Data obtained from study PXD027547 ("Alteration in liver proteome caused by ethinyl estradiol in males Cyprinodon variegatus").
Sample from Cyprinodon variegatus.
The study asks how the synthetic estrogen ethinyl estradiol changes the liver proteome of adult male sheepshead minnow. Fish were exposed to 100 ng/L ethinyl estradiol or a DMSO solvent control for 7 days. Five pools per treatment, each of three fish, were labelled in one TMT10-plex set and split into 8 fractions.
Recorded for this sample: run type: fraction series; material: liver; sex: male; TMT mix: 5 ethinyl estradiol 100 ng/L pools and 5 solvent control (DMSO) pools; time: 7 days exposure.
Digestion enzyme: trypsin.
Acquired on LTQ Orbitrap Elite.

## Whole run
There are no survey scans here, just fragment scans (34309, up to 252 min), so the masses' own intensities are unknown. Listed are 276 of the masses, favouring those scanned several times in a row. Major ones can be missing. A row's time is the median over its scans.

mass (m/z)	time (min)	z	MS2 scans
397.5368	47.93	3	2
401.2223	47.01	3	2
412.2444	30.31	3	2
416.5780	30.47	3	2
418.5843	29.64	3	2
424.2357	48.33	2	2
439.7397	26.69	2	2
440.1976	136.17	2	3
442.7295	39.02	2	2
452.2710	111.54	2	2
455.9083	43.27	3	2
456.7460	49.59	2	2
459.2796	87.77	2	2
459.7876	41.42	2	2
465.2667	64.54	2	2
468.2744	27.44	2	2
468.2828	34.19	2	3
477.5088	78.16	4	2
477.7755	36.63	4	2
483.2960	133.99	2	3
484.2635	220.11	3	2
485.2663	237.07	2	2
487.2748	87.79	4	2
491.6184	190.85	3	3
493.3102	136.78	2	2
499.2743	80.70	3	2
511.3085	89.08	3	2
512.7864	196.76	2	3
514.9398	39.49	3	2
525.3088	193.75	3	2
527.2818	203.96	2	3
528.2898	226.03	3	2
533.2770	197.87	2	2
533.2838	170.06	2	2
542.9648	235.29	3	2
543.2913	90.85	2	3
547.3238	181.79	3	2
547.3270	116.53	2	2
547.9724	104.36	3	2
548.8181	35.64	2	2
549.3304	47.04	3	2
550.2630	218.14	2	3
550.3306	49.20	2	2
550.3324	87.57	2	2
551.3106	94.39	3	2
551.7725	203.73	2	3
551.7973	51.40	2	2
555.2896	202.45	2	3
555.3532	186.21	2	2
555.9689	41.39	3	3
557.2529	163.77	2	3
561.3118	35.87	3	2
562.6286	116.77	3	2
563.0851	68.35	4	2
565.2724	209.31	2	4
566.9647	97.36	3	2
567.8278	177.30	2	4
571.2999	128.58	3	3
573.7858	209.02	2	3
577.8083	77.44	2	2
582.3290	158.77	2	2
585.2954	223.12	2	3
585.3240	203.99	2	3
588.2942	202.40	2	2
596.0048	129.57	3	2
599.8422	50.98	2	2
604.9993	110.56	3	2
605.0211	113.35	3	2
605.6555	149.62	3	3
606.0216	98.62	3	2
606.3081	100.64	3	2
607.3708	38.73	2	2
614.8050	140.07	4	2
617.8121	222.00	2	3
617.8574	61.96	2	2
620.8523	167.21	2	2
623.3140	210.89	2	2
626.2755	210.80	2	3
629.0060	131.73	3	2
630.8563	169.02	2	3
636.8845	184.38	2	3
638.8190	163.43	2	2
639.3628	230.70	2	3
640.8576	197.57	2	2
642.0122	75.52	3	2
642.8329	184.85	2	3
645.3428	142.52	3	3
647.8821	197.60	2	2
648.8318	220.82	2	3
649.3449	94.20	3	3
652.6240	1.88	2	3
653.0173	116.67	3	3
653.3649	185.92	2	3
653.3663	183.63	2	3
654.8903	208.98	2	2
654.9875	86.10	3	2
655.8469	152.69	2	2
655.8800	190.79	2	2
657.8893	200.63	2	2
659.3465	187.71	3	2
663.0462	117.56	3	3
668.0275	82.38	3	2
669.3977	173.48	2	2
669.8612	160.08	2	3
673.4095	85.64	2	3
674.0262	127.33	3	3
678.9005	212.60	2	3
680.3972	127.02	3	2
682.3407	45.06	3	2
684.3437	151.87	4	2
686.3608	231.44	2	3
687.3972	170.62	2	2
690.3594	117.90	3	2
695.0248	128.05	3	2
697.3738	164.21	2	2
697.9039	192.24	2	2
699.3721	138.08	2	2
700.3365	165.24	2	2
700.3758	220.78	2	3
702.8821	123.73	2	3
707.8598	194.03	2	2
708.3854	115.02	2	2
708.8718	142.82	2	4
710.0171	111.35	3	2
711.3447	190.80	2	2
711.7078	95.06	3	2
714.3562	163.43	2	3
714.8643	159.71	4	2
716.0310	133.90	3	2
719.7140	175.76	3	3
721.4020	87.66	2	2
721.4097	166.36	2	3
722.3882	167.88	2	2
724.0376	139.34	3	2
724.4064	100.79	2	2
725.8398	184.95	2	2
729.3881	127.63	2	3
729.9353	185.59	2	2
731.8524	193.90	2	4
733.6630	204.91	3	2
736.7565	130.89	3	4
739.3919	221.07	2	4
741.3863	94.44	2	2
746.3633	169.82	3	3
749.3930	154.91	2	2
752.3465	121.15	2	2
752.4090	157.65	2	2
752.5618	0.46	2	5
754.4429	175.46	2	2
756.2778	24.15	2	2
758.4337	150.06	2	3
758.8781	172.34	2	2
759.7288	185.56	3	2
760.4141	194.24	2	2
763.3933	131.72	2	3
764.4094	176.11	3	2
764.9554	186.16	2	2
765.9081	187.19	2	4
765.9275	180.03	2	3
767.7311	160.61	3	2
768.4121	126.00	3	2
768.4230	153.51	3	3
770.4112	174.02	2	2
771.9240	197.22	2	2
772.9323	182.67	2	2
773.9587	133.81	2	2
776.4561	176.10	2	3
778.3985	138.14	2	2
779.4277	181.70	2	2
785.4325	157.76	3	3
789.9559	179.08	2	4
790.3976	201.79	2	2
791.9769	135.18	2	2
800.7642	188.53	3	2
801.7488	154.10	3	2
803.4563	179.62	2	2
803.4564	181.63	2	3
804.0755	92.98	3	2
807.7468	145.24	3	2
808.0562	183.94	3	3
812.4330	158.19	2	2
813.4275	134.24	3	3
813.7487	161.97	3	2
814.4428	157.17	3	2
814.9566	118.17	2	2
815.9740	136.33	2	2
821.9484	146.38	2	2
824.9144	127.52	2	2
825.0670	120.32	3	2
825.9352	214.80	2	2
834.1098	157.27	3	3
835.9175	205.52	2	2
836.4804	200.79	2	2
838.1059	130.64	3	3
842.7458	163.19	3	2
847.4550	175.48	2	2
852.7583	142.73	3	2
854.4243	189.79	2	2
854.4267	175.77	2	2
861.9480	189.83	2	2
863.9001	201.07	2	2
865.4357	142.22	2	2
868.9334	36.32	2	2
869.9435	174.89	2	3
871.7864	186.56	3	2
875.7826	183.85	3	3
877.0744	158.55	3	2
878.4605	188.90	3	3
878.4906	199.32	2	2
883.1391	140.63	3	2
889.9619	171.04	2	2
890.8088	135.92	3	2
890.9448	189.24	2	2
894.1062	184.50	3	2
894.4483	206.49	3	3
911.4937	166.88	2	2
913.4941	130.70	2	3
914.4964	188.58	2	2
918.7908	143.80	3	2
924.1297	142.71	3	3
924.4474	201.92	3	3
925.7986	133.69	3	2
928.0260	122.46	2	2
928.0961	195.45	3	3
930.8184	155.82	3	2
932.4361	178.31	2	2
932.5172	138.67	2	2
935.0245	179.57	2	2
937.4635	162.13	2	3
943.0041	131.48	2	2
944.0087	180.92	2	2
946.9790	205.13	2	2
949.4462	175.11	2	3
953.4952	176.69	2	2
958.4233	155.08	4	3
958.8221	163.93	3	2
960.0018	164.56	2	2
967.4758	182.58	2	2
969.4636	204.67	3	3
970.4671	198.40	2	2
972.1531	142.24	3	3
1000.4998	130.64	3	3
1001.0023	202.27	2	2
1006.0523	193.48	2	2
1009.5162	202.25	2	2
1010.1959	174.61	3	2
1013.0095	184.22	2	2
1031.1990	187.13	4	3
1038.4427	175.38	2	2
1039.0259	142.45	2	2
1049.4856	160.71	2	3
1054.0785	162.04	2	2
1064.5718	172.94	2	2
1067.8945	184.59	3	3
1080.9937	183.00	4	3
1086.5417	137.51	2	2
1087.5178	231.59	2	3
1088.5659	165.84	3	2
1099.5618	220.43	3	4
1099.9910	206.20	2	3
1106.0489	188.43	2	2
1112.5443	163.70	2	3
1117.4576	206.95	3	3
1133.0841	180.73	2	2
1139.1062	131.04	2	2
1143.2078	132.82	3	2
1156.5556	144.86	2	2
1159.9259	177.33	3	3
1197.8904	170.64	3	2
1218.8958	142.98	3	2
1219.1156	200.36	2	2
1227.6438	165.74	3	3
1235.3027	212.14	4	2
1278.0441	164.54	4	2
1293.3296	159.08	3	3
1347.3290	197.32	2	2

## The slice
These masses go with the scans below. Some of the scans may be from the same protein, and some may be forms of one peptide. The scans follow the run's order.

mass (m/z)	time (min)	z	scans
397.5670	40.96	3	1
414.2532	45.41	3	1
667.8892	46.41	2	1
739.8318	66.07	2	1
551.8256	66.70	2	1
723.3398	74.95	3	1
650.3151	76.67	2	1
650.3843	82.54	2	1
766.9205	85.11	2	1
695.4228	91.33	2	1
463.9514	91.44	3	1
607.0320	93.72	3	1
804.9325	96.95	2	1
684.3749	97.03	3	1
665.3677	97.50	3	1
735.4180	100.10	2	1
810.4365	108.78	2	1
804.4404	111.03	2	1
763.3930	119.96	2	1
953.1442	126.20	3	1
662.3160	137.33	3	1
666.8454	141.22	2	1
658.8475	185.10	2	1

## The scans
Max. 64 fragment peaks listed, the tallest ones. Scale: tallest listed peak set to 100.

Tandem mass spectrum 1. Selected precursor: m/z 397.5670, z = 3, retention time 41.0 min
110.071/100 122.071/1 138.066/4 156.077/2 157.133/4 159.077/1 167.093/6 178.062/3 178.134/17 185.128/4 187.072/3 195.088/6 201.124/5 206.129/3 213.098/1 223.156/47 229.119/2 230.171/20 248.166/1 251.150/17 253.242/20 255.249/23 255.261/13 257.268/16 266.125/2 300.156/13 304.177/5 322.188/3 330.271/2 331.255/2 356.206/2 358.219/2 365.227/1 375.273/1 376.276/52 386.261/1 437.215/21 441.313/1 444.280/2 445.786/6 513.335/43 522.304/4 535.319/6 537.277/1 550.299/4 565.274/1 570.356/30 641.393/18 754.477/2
ID: HIADLAGHK(+229.16)
Probability correct: 0.99
Annotated peaks: 376.276 = y1, 513.335 = y2, 570.356 = y3, 641.393 = y4, 754.477 = y5, 251.150 = b2, 322.188 = b3, 437.215 = b4, 550.299 = b5, 304.177 = b3-H2O, 223.156 = a2, 522.304 = a5, 157.133 = int(IA-CO), 159.077 = int(AD-CO), 167.093 = int(GH-CO), 185.128 = int(IA), 187.072 = int(AD), 195.088 = int(GH), 201.124 = int(DL-CO), 229.119 = int(DL), 266.125 = int(AGH), 300.156 = int(IAD), 110.071 = H immonium, 230.171 = cleaved tag

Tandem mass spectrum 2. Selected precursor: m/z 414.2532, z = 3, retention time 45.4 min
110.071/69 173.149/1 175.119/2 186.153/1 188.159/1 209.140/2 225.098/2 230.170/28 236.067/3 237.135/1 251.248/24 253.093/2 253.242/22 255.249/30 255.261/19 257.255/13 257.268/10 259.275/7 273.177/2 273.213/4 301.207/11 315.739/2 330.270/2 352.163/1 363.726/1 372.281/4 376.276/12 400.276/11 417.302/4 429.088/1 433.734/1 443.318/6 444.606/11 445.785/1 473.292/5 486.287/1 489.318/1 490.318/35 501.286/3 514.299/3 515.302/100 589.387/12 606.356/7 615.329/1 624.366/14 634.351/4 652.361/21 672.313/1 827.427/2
ID: (+229.16)-AVDHVNK(+229.16)
Probability correct: 0.99
Annotated peaks: 376.276 = y1, 490.318 = y2, 589.387 = y3, 363.726 = y4^2, 301.207 = b1, 400.276 = b2, 515.302 = b3, 652.361 = b4, 473.292 = y2-NH3, 634.351 = b4-H2O, 273.213 = a1, 372.281 = a2, 624.366 = a4, 209.140 = int(HV-CO), 225.098 = int(DH-CO), 237.135 = int(HV), 253.093 = int(DH), 352.163 = int(VDH), 110.071 = H immonium, 230.170 = cleaved tag

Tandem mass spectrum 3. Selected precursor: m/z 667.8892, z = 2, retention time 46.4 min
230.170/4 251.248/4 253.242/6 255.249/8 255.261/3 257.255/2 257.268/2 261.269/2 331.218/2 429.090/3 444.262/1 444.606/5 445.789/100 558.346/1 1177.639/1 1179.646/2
ID: (+229.16)-TVQEQGSK(+229.16)
Probability correct: 0.90
Annotated peaks: 331.218 = b1, 558.346 = b3, 230.170 = cleaved tag

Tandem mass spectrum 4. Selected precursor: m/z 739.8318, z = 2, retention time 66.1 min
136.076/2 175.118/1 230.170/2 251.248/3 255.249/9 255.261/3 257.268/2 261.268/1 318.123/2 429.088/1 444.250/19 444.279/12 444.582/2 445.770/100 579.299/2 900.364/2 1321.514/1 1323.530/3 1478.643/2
ID: (+229.16)-SFDSSGNGYC(+57.02)R
Probability correct: 0.60
Other possibilities: something unlisted [0.40]
Annotated peaks: 175.118 = y1, 900.364 = y8, 579.299 = b3, 318.123 = y2-NH3, 136.076 = Y immonium, 230.170 = cleaved tag

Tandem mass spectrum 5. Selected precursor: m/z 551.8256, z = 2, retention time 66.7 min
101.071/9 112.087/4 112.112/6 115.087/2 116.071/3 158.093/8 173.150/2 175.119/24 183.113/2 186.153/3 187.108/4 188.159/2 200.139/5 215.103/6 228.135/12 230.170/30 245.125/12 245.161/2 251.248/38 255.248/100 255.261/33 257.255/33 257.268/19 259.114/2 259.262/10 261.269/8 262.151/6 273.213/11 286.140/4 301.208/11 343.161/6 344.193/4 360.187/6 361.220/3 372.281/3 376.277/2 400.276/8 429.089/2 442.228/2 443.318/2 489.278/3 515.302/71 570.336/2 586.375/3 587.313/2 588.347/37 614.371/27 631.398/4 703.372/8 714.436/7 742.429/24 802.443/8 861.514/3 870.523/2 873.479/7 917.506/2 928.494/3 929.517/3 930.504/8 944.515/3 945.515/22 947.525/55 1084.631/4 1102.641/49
ID: (+229.16)-AVDVQVSR
Probability correct: 0.99
Annotated peaks: 175.119 = y1, 262.151 = y2, 361.220 = y3, 489.278 = y4, 588.347 = y5, 703.372 = y6, 802.443 = y7, 301.208 = b1, 400.276 = b2, 515.302 = b3, 614.371 = b4, 742.429 = b5, 158.093 = y1-NH3, 245.125 = y2-NH3, 344.193 = y3-NH3, 570.336 = y5-H2O, 273.213 = a1, 372.281 = a2, 586.375 = a4, 714.436 = a5, 1102.641 = p, 343.161 = int(DVQ), 442.228 = int(VDVQ), 101.071 = Q immonium, 112.087 = R-NH3 immonium, 230.170 = cleaved tag

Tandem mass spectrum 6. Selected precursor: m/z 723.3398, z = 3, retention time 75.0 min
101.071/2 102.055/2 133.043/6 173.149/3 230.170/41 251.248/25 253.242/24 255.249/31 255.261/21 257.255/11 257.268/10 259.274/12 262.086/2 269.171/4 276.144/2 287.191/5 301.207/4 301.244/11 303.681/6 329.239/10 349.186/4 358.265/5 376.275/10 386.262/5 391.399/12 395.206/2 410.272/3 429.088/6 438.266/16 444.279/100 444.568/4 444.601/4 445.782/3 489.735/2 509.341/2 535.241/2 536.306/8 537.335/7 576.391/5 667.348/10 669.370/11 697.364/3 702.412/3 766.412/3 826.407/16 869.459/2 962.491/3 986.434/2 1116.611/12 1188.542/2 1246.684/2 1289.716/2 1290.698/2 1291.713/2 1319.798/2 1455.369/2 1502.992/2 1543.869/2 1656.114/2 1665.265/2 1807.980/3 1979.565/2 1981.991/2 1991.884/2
ID: (+229.16)-AHVC(+57.02)EC(+57.02)TGEEVMC(+57.02)K(+229.16)
Probability correct: 0.99
Annotated peaks: 376.275 = y1, 536.306 = y2, 667.348 = y3, 766.412 = y4, 301.207 = b1, 438.266 = b2, 537.335 = b3, 269.171 = b3^2, 697.364 = b4, 349.186 = b4^2, 826.407 = b5, 986.434 = b6, 358.265 = y1-H2O, 535.241 = b7-H2O^2, 410.272 = a2, 509.341 = a3, 669.370 = a4, 102.055 = E immonium, 133.043 = C(cam) immonium, 230.170 = cleaved tag

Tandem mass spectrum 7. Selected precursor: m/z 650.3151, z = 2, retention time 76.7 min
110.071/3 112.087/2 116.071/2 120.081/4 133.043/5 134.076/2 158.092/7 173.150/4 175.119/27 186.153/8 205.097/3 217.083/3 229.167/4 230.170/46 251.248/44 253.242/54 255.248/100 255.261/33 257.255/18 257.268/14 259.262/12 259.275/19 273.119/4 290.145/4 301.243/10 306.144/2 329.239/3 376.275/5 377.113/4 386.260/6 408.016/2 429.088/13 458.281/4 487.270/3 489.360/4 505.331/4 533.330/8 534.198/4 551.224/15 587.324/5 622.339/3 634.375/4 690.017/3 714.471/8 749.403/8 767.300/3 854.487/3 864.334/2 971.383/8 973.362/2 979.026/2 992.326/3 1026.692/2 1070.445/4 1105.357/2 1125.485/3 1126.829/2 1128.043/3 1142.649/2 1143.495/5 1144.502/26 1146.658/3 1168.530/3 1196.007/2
ID: (+229.16)-VGFTDC(+57.02)TDR
Probability correct: 0.99
Annotated peaks: 175.119 = y1, 290.145 = y2, 551.224 = y4, 767.300 = y6, 971.383 = y8, 329.239 = b1, 386.260 = b2, 533.330 = b3, 634.375 = b4, 749.403 = b5, 158.092 = y1-NH3, 273.119 = y2-NH3, 534.198 = y4-NH3, 301.243 = a1, 505.331 = a3, 112.087 = R-NH3 immonium, 120.081 = F immonium, 133.043 = C(cam) immonium, 230.170 = cleaved tag

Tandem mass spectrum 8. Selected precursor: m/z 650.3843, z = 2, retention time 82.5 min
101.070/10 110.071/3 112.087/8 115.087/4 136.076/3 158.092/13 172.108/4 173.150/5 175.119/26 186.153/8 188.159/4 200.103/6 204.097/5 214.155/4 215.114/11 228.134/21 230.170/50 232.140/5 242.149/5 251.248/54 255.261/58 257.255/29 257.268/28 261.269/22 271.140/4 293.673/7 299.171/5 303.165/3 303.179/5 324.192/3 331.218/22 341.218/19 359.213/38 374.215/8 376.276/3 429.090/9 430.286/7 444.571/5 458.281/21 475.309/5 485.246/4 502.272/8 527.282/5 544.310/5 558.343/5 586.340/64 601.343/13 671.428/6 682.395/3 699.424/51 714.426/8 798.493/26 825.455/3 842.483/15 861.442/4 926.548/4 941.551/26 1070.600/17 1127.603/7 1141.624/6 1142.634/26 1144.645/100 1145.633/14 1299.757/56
ID: (+229.16)-EVQLVQAAGR
Probability correct: 0.99
Annotated peaks: 175.119 = y1, 232.140 = y2, 303.179 = y3, 374.215 = y4, 502.272 = y5, 601.343 = y6, 714.426 = y7, 842.483 = y8, 941.551 = y9, 359.213 = b1, 458.281 = b2, 586.340 = b3, 699.424 = b4, 798.493 = b5, 926.548 = b6, 158.092 = y1-NH3, 215.114 = y2-NH3, 485.246 = y5-NH3, 825.455 = y8-NH3, 682.395 = b4-NH3, 331.218 = a1, 430.286 = a2, 558.343 = a3, 671.428 = a4, 1299.757 = p, 200.103 = int(AAG), 271.140 = int(QAA), 299.171 = int(VQA), 341.218 = int(VQL), 101.070 = Q immonium, 112.087 = R-NH3 immonium, 230.170 = cleaved tag

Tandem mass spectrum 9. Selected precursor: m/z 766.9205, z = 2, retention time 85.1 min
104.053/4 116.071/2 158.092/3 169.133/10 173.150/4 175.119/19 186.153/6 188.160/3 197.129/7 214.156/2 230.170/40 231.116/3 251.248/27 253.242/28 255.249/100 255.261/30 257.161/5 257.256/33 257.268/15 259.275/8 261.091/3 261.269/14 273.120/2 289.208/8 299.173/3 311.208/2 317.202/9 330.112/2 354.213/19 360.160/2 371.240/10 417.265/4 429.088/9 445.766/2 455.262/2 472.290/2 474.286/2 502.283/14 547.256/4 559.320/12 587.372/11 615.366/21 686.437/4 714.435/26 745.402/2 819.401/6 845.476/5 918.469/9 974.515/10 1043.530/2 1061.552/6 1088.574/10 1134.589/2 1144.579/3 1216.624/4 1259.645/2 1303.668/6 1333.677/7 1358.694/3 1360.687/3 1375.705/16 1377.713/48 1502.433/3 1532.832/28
ID: (+229.16)-SQGIVMESTPVR
Probability correct: 0.99
Annotated peaks: 175.119 = y1, 371.240 = y3, 472.290 = y4, 559.320 = y5, 819.401 = y7, 918.469 = y8, 1088.574 = y10, 1216.624 = y11, 317.202 = b1, 502.283 = b3, 615.366 = b4, 714.435 = b5, 845.476 = b6, 974.515 = b7, 1061.552 = b8, 1259.645 = b10, 158.092 = y1-NH3, 257.161 = y2-NH3, 354.213 = y3-NH3, 455.262 = y4-NH3, 1043.530 = b8-H2O, 1144.579 = b9-H2O, 289.208 = a1, 417.265 = a2, 474.286 = a3, 587.372 = a4, 686.437 = a5, 1532.832 = p, 299.173 = int(QGI), 360.160 = int(VME), 104.053 = M immonium, 230.170 = cleaved tag

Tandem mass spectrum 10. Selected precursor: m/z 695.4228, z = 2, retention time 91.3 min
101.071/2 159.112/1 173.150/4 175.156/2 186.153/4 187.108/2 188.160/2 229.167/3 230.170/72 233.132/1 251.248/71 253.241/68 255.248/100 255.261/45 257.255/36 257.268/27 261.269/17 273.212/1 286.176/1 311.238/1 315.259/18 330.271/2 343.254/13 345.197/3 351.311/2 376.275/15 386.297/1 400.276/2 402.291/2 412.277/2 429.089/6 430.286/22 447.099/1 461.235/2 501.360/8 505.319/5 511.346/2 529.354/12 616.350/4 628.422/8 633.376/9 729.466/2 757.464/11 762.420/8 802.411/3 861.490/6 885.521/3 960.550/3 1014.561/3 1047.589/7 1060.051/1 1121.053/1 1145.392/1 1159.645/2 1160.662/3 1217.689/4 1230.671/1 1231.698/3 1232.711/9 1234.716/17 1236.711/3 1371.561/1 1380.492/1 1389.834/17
ID: (+229.16)-ISVVEQEK(+229.16)
Probability correct: 0.99
Annotated peaks: 376.275 = y1, 505.319 = y2, 633.376 = y3, 762.420 = y4, 861.490 = y5, 960.550 = y6, 1047.589 = y7, 343.254 = b1, 430.286 = b2, 529.354 = b3, 628.422 = b4, 757.464 = b5, 885.521 = b6, 1014.561 = b7, 616.350 = y3-NH3, 412.277 = b2-H2O, 511.346 = b3-H2O, 315.259 = a1, 402.291 = a2, 501.360 = a3, 729.466 = a5, 1389.834 = p, 286.176 = int(SVV), 101.071 = Q immonium, 230.170 = cleaved tag

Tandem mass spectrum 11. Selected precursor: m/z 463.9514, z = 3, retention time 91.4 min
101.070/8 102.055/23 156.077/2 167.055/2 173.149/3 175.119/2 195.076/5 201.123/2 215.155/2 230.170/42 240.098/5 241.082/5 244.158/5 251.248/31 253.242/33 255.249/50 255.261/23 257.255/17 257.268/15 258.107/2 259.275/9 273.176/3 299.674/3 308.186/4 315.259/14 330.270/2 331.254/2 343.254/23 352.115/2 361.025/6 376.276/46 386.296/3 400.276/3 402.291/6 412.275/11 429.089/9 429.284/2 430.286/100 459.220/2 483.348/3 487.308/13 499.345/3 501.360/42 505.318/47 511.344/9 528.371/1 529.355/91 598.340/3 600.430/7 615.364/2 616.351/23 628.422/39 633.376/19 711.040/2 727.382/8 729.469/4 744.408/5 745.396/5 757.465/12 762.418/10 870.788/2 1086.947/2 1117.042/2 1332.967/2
The same neutral mass as scan 10, in a different charge state and at about the same time. Shared peaks include that scan's b2, b3, b4, b5, y1, y2, y3 and y4.
ID: (+229.16)-ISVVEQEK(+229.16)
Probability correct: 0.99
Annotated peaks: 376.276 = y1, 505.318 = y2, 633.376 = y3, 762.418 = y4, 343.254 = b1, 430.286 = b2, 529.355 = b3, 628.422 = b4, 757.465 = b5, 487.308 = y2-H2O, 244.158 = y2-H2O^2, 615.364 = y3-H2O, 616.351 = y3-NH3, 308.186 = y3-H2O^2, 744.408 = y4-H2O, 745.396 = y4-NH3, 412.275 = b2-H2O, 511.344 = b3-H2O, 315.259 = a1, 402.291 = a2, 501.360 = a3, 600.430 = a4, 729.469 = a5, 240.098 = int(EQ-H2O), 258.107 = int(EQ), 101.070 = Q immonium, 102.055 = E immonium, 230.170 = cleaved tag

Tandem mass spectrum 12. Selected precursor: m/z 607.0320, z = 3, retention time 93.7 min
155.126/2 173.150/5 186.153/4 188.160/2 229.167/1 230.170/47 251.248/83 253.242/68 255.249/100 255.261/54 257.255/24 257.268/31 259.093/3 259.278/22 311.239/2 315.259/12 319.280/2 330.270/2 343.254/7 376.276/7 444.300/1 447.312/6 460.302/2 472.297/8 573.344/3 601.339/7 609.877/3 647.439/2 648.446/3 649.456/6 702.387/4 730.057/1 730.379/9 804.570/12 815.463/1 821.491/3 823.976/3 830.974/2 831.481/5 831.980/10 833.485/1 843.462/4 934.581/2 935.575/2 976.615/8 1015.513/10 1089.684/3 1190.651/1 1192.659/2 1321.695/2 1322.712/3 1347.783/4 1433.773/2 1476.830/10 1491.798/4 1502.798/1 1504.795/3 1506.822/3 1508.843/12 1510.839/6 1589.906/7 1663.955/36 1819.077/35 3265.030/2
ID: (+229.16)-IEEELGDK(+229.16)AK(+229.16)
Probability correct: 0.99
Annotated peaks: 376.276 = y1, 447.312 = y2, 804.570 = y3, 460.302 = y4^2, 976.615 = y5, 609.877 = y7^2, 1347.783 = y8, 1476.830 = y9, 343.254 = b1, 472.297 = b2, 601.339 = b3, 730.379 = b4, 843.462 = b5, 1015.513 = b7, 315.259 = a1, 444.300 = a2, 573.344 = a3, 702.387 = a4, 1819.077 = p, 230.170 = cleaved tag

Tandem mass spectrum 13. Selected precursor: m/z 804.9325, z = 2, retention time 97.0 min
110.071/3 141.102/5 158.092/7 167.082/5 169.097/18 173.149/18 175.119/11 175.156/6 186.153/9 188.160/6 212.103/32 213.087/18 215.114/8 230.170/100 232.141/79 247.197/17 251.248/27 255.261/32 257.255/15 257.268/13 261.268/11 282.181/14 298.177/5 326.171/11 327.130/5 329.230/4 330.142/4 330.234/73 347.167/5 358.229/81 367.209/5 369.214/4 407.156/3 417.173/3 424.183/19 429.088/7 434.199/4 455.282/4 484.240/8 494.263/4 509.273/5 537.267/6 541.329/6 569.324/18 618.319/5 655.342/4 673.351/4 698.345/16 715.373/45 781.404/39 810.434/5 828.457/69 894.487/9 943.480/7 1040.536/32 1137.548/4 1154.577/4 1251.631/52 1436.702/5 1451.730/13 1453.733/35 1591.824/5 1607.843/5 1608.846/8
ID: (+229.16)-QPNPDIPALSDGR
Probability correct: 0.99
Annotated peaks: 175.119 = y1, 232.141 = y2, 347.167 = y3, 434.199 = y4, 618.319 = y6, 715.373 = y7, 828.457 = y8, 943.480 = y9, 1040.536 = y10, 1154.577 = y11, 1251.631 = y12, 358.229 = b1, 455.282 = b2, 569.324 = b3, 781.404 = b5, 894.487 = b6, 158.092 = y1-NH3, 215.114 = y2-NH3, 330.142 = y3-NH3, 417.173 = y4-NH3, 698.345 = y7-NH3, 1137.548 = y11-NH3, 330.234 = a1, 541.329 = a3, 1608.846 = p, 141.102 = int(PA-CO), 169.097 = int(PA), 212.103 = int(PN), 213.087 = int(PD), 282.181 = int(IPA), 326.171 = int(PDI), 327.130 = int(NPD), 369.214 = int(PALS), 424.183 = int(PNPD), 484.240 = int(PALSD), 494.263 = int(PDIPA), 537.267 = int(PNPDI), 230.170 = cleaved tag

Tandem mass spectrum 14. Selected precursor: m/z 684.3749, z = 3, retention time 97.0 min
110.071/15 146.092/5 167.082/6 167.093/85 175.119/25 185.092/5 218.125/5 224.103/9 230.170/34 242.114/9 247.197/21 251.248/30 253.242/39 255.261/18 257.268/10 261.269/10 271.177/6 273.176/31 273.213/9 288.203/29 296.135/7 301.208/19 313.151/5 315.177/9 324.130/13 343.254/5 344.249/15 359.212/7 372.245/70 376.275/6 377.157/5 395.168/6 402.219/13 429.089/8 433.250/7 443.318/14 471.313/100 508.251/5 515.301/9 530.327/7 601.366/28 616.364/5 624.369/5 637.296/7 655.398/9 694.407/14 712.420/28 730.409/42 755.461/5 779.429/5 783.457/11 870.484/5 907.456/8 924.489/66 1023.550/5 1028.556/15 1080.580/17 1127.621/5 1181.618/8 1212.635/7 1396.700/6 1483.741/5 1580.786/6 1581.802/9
ID: (+229.16)-AAVPSGASTGVH(+57.02)EALELR
Probability correct: 0.90
Annotated peaks: 175.119 = y1, 288.203 = y2, 530.327 = y4, 601.366 = y5, 730.409 = y6, 924.489 = y7, 1023.550 = y8, 1080.580 = y9, 1181.618 = y10, 1483.741 = y14, 1580.786 = y15, 301.208 = b1, 372.245 = b2, 471.313 = b3, 655.398 = b5, 712.420 = b6, 783.457 = b7, 870.484 = b8, 1028.556 = b10, 1127.621 = b11, 271.177 = y2-NH3, 907.456 = y7-NH3, 694.407 = b6-H2O, 273.213 = a1, 344.249 = a2, 443.318 = a3, 755.461 = a7, 167.082 = int(PS-H2O), 185.092 = int(PS), 224.103 = int(PSG-H2O), 242.114 = int(PSG), 296.135 = int(H(+57.02)E-CO), 313.151 = int(PSGA), 324.130 = int(H(+57.02)E), 377.157 = int(H(+57.02)EA-H2O), 395.168 = int(H(+57.02)EA), 508.251 = int(H(+57.02)EAL), 110.071 = H immonium, 230.170 = cleaved tag, 1581.802 = y15+i

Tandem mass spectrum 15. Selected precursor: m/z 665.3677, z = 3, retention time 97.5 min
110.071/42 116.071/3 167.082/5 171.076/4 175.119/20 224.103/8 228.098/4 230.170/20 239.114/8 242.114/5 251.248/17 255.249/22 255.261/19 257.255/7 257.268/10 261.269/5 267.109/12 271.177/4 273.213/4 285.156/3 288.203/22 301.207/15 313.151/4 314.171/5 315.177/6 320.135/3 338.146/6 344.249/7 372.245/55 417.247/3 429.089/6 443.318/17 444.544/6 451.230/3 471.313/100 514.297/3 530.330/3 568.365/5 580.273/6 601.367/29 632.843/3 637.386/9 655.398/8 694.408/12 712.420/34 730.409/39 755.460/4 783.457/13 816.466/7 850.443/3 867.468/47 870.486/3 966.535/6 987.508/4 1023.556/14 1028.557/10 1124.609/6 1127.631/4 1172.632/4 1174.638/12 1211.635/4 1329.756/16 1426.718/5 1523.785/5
Against scan 14, the neutral mass is about 57.02 Da lighter. The peaks in common include that scan's b8, b10, b11, y1, y2, y4, y5 and y6. Moved by the same mass: scan 14's y7 to 867.468, y8 to 966.535, y9 to 1023.556, y10 to 1124.609, y14 to 1426.718.
ID: (+229.16)-AAVPSGASTGVHEALELR
Probability correct: 0.99
Annotated peaks: 175.119 = y1, 288.203 = y2, 417.247 = y3, 530.330 = y4, 601.367 = y5, 730.409 = y6, 867.468 = y7, 966.535 = y8, 1023.556 = y9, 1124.609 = y10, 1211.635 = y11, 1426.718 = y14, 1523.785 = y15, 301.207 = b1, 372.245 = b2, 471.313 = b3, 568.365 = b4, 655.398 = b5, 712.420 = b6, 783.457 = b7, 870.486 = b8, 1028.557 = b10, 1127.631 = b11, 632.843 = b12^2, 271.177 = y2-NH3, 850.443 = y7-NH3, 637.386 = b5-H2O, 694.408 = b6-H2O, 273.213 = a1, 344.249 = a2, 443.318 = a3, 755.460 = a7, 224.103 = int(PSG-H2O), 239.114 = int(HE-CO), 242.114 = int(PSG), 267.109 = int(HE), 313.151 = int(PSGA), 314.171 = int(EAL), 320.135 = int(HEA-H2O), 338.146 = int(HEA), 451.230 = int(HEAL), 110.071 = H immonium, 230.170 = cleaved tag

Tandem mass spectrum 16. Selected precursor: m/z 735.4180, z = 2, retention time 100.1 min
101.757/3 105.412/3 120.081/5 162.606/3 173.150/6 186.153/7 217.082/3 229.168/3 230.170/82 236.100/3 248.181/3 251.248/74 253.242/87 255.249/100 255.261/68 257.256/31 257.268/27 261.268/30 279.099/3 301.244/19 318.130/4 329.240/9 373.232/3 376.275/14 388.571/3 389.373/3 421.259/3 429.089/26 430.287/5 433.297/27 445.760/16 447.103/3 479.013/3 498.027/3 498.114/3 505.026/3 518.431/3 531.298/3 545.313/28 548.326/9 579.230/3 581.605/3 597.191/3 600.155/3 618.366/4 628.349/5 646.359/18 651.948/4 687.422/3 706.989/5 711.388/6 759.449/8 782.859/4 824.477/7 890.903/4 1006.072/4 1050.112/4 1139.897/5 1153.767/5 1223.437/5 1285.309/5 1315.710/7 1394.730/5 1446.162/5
ID: (+229.16)-VTDTLYDGK(+229.16)
Probability correct: 0.99
Annotated peaks: 376.275 = y1, 433.297 = y2, 548.326 = y3, 711.388 = y4, 824.477 = y5, 329.240 = b1, 430.287 = b2, 545.313 = b3, 646.359 = b4, 759.449 = b5, 531.298 = y3-NH3, 628.349 = b4-H2O, 301.244 = a1, 618.366 = a4, 230.170 = cleaved tag

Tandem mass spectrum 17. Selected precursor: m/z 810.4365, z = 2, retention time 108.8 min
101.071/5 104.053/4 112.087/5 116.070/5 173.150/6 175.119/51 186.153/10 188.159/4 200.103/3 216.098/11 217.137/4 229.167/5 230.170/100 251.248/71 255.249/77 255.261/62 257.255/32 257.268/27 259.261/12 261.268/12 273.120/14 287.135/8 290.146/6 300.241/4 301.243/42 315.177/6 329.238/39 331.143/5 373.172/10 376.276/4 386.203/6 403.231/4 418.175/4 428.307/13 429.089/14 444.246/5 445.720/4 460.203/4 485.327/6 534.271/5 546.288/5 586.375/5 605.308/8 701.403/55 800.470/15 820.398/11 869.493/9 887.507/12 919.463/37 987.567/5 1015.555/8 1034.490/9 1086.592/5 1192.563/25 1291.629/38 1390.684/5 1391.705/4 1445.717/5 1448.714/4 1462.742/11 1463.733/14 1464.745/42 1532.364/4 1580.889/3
ID: (+229.16)-VVGTDVSQAMIDR
Probability correct: 0.99
Annotated peaks: 175.119 = y1, 290.146 = y2, 403.231 = y3, 534.271 = y4, 605.308 = y5, 820.398 = y7, 919.463 = y8, 1034.490 = y9, 1192.563 = y11, 1291.629 = y12, 329.238 = b1, 428.307 = b2, 485.327 = b3, 586.375 = b4, 701.403 = b5, 800.470 = b6, 887.507 = b7, 1015.555 = b8, 1086.592 = b9, 273.120 = y2-NH3, 386.203 = y3-NH3, 869.493 = b7-H2O, 301.243 = a1, 987.567 = a8, 200.103 = int(QA), 216.098 = int(SQ), 287.135 = int(SQA), 331.143 = int(QAM), 373.172 = int(VGTD), 418.175 = int(SQAM), 101.071 = Q immonium, 104.053 = M immonium, 112.087 = R-NH3 immonium, 230.170 = cleaved tag

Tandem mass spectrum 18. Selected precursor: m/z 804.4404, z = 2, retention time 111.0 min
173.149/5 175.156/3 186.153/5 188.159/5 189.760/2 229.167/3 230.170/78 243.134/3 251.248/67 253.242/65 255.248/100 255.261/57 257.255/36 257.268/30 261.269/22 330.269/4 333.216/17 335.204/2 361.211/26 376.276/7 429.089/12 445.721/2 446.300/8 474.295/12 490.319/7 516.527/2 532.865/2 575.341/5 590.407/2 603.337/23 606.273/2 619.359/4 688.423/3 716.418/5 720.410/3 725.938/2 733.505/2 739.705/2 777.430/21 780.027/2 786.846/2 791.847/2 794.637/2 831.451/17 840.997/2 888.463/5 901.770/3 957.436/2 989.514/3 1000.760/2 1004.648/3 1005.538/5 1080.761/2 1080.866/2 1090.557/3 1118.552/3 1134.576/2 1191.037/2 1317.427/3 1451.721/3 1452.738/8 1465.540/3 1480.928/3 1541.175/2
ID: (+229.16)-MLELDGTENK(+229.16)
Probability correct: 0.99
Annotated peaks: 376.276 = y1, 490.319 = y2, 619.359 = y3, 720.410 = y4, 777.430 = y5, 1005.538 = y7, 1134.576 = y8, 361.211 = b1, 474.295 = b2, 603.337 = b3, 716.418 = b4, 831.451 = b5, 888.463 = b6, 989.514 = b7, 1118.552 = b8, 333.216 = a1, 446.300 = a2, 575.341 = a3, 688.423 = a4, 230.170 = cleaved tag

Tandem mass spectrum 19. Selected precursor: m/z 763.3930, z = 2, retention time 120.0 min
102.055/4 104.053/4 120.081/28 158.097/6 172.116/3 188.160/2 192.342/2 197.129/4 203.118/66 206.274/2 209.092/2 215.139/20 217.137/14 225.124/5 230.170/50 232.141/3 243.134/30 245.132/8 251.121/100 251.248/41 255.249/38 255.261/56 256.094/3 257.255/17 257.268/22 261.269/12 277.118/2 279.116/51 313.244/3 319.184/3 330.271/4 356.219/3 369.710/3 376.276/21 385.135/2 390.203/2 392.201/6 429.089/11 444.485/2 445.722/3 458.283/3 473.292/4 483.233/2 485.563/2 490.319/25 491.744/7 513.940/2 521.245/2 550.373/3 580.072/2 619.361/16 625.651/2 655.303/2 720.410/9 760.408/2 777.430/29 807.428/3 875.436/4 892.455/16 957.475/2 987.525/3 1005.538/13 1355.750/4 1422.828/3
Against scan 18, this peptide measures about 82.09 Da lighter. Recurring here: scan 18's y1, y2, y3, y4, y5 and y7. Moved by the same mass: that scan's b1 to 279.116 (b2 here), b2 to 392.201 (b3 here), b3 to 521.245 (b4 here).
ID: FMLELDGTENK(+229.16)
Probability correct: 0.99
Annotated peaks: 376.276 = y1, 490.319 = y2, 619.361 = y3, 720.410 = y4, 777.430 = y5, 892.455 = y6, 1005.538 = y7, 279.116 = b2, 392.201 = b3, 521.245 = b4, 473.292 = y2-NH3, 760.408 = y5-NH3, 875.436 = y6-NH3, 987.525 = y7-H2O, 251.121 = a2, 215.139 = int(LE-CO), 217.137 = int(ML-CO), 225.124 = int(LE-H2O), 243.134 = int(LE), 245.132 = int(ML), 356.219 = int(LEL), 102.055 = E immonium, 104.053 = M immonium, 120.081 = F immonium, 230.170 = cleaved tag

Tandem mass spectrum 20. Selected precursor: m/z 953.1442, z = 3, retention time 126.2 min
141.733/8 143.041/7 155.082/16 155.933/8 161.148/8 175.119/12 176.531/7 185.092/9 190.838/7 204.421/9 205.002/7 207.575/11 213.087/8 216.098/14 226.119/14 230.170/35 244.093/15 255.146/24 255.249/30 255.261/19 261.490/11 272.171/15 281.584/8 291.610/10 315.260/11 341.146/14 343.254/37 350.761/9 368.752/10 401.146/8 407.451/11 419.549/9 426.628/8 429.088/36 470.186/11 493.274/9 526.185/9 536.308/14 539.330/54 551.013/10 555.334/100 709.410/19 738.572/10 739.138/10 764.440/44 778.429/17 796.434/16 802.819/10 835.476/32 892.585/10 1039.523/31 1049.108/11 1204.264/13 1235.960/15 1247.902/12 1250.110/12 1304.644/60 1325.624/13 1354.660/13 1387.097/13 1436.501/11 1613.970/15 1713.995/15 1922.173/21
ID: (+229.16)-LPDPGSAGDQADSLPDQEAPQPGLPR
Probability correct: 0.90
Annotated peaks: 175.119 = y1, 272.171 = y2, 539.330 = y5, 764.440 = y7, 835.476 = y8, 1304.644 = y12, 343.254 = b1, 555.334 = b3, 709.410 = b5, 796.434 = b6, 1039.523 = b9, 255.146 = y2-NH3, 778.429 = b6-H2O, 315.260 = a1, 155.082 = int(PG), 185.092 = int(PD-CO), 213.087 = int(PD), 216.098 = int(GSA), 226.119 = int(PQ), 244.093 = int(DQ), 341.146 = int(PDQ), 470.186 = int(PDQE), 493.274 = int(PQPGL), 230.170 = cleaved tag

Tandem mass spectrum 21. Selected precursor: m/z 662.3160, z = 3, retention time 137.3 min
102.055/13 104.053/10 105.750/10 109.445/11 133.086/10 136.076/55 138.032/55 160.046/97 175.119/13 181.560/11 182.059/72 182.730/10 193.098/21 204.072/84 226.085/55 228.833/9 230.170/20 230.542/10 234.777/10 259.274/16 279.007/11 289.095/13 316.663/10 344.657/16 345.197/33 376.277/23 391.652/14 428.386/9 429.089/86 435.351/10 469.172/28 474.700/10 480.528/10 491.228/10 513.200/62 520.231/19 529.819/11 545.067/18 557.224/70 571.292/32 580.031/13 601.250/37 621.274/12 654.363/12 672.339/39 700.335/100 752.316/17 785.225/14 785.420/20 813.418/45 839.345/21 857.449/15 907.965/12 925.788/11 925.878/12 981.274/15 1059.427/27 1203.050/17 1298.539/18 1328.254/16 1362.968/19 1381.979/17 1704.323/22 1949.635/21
ID: (+229.16)-DPEELLGYSMTGC(+57.02)QR
Probability correct: 0.99
Annotated peaks: 175.119 = y1, 520.231 = y4, 621.274 = y5, 752.316 = y6, 839.345 = y7, 1059.427 = y9, 345.197 = b1, 571.292 = b3, 700.335 = b4, 813.418 = b5, 672.339 = a4, 785.420 = a5, 102.055 = E immonium, 104.053 = M immonium, 136.076 = Y immonium, 230.170 = cleaved tag

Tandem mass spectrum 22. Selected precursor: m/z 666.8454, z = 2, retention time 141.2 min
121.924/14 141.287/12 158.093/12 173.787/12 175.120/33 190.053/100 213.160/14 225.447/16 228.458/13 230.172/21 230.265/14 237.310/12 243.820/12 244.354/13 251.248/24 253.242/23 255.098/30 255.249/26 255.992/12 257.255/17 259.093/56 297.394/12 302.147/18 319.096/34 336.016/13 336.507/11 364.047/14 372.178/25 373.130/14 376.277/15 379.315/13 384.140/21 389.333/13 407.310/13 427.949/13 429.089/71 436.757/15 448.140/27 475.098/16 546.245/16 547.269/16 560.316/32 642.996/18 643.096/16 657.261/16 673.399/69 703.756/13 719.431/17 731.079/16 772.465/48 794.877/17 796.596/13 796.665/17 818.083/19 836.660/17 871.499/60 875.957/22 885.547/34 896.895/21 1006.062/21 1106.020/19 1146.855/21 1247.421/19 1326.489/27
ID: (+42.01)-M(+15.99)EEIVIAGISGR
Probability correct: 0.99
Annotated peaks: 175.120 = y1, 560.316 = y6, 673.399 = y7, 772.465 = y8, 885.547 = y9, 190.053 = b1, 319.096 = b2, 448.140 = b3, 158.093 = y1-NH3, 302.147 = y3-NH3, 255.098 = b2-CH4SO, 384.140 = b3-CH4SO, 372.178 = int(EEI)

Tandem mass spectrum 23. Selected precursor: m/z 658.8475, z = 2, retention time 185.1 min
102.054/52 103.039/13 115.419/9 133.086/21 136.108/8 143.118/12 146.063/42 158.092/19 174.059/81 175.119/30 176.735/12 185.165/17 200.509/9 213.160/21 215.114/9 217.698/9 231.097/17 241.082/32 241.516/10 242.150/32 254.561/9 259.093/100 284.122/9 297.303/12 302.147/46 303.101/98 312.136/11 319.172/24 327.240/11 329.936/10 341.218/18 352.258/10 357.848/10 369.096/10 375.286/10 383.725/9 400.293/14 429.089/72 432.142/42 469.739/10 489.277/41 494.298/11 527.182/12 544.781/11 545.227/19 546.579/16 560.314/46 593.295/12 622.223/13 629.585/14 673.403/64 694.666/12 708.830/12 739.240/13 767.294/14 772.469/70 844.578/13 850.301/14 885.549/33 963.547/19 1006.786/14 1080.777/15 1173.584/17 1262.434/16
Relative to scan 22, the neutral mass is about 16.00 Da lighter. Shared peaks include that scan's y1, y6, y7, y8 and y9. Moved by the same mass: that scan's b1 to 174.059, b2 to 303.101, b3 to 432.142.
ID: (+42.01)-MEEIVIAGISGR
Probability correct: 0.99
Annotated peaks: 175.119 = y1, 319.172 = y3, 489.277 = y5, 560.314 = y6, 673.403 = y7, 772.469 = y8, 885.549 = y9, 174.059 = b1, 303.101 = b2, 432.142 = b3, 545.227 = b4, 158.092 = y1-NH3, 215.114 = y2-NH3, 302.147 = y3-NH3, 146.063 = a1, 185.165 = int(IV-CO), 213.160 = int(IV), 231.097 = int(EE-CO), 241.082 = int(EE-H2O), 242.150 = int(IAG), 259.093 = int(EE), 341.218 = int(VIAG), 102.054 = E immonium

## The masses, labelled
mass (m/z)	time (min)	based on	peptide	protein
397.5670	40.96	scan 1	HIADLAGHK(+229.16)	Beta-enolase (A0A3Q2D3J9)
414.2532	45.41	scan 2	(+229.16)-AVDHVNK(+229.16)	Beta-enolase (A0A3Q2D3J9)
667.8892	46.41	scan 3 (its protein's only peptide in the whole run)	(+229.16)-TVQEQGSK(+229.16)	Protein Hook homolog 3 (A0A3Q2DMT5) (rests on one peptide)
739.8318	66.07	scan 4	(+229.16)-SFDSSGNGYC(+57.02)R (uncertain)	Fatty acid synthase (A0A3Q2DYF7), if the peptide is right
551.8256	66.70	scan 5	(+229.16)-AVDVQVSR	Fatty acid synthase (A0A3Q2DYF7)
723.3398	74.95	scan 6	(+229.16)-AHVC(+57.02)EC(+57.02)TGEEVMC(+57.02)K(+229.16)	Cadherin-1 (A0A3Q2CGG9)
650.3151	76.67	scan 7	(+229.16)-VGFTDC(+57.02)TDR	Cadherin-1 (A0A3Q2CGG9)
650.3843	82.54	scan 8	(+229.16)-EVQLVQAAGR	Fatty acid synthase (A0A3Q2DYF7)
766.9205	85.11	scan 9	(+229.16)-SQGIVMESTPVR	Fatty acid synthase (A0A3Q2DYF7)
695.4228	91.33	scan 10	(+229.16)-ISVVEQEK(+229.16)	Beta-enolase (A0A3Q2D3J9)
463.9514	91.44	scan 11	(+229.16)-ISVVEQEK(+229.16)	Beta-enolase (A0A3Q2D3J9)
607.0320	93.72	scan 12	(+229.16)-IEEELGDK(+229.16)AK(+229.16)	Beta-enolase (A0A3Q2D3J9)
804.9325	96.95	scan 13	(+229.16)-QPNPDIPALSDGR	Fatty acid synthase (A0A3Q2DYF7)
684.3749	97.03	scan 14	(+229.16)-AAVPSGASTGVH(+57.02)EALELR	Beta-enolase (A0A3Q2D3J9)
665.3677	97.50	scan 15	(+229.16)-AAVPSGASTGVHEALELR	Beta-enolase (A0A3Q2D3J9)
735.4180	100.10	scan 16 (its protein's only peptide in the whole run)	(+229.16)-VTDTLYDGK(+229.16)	Tight junction protein 2a (zona occludens 2) (A0A3Q2CT15) (rests on one peptide)
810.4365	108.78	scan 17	(+229.16)-VVGTDVSQAMIDR	Si:ch211-93g23.2 (A0A3Q2GIB9)
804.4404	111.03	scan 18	(+229.16)-MLELDGTENK(+229.16)	Beta-enolase (A0A3Q2D3J9)
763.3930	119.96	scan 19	FMLELDGTENK(+229.16)	Beta-enolase (A0A3Q2D3J9)
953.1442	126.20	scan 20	(+229.16)-LPDPGSAGDQADSLPDQEAPQPGLPR	Fatty acid synthase (A0A3Q2DYF7)
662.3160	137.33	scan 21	(+229.16)-DPEELLGYSMTGC(+57.02)QR	Fatty acid synthase (A0A3Q2DYF7)
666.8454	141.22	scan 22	(+42.01)-M(+15.99)EEIVIAGISGR	Fatty acid synthase (A0A3Q2DYF7)
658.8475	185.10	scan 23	(+42.01)-MEEIVIAGISGR	Fatty acid synthase (A0A3Q2DYF7)

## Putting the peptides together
- Scans 1, 2, 10, 11, 12, 14, 15, 18 and 19: 7 peptides of Beta-enolase (A0A3Q2D3J9). These scans cover residues 133-150, 165-171, 182-189, 193-203, 233-241 and 513-522 of its 534 residues.
- Scans 5, 8, 9, 13, 20, 21, 22 and 23: 7 peptides of Fatty acid synthase (A0A3Q2DYF7). These scans cover residues 1-12, 123-137, 361-373, 486-495, 882-893, 1057-1064 and 1141-1166 of its 2085 residues. Scan 4 may belong here too.
- Scans 6 and 7: 2 peptides of Cadherin-1 (A0A3Q2CGG9). These scans cover residues 53-61 and 704-717 of its 902 residues.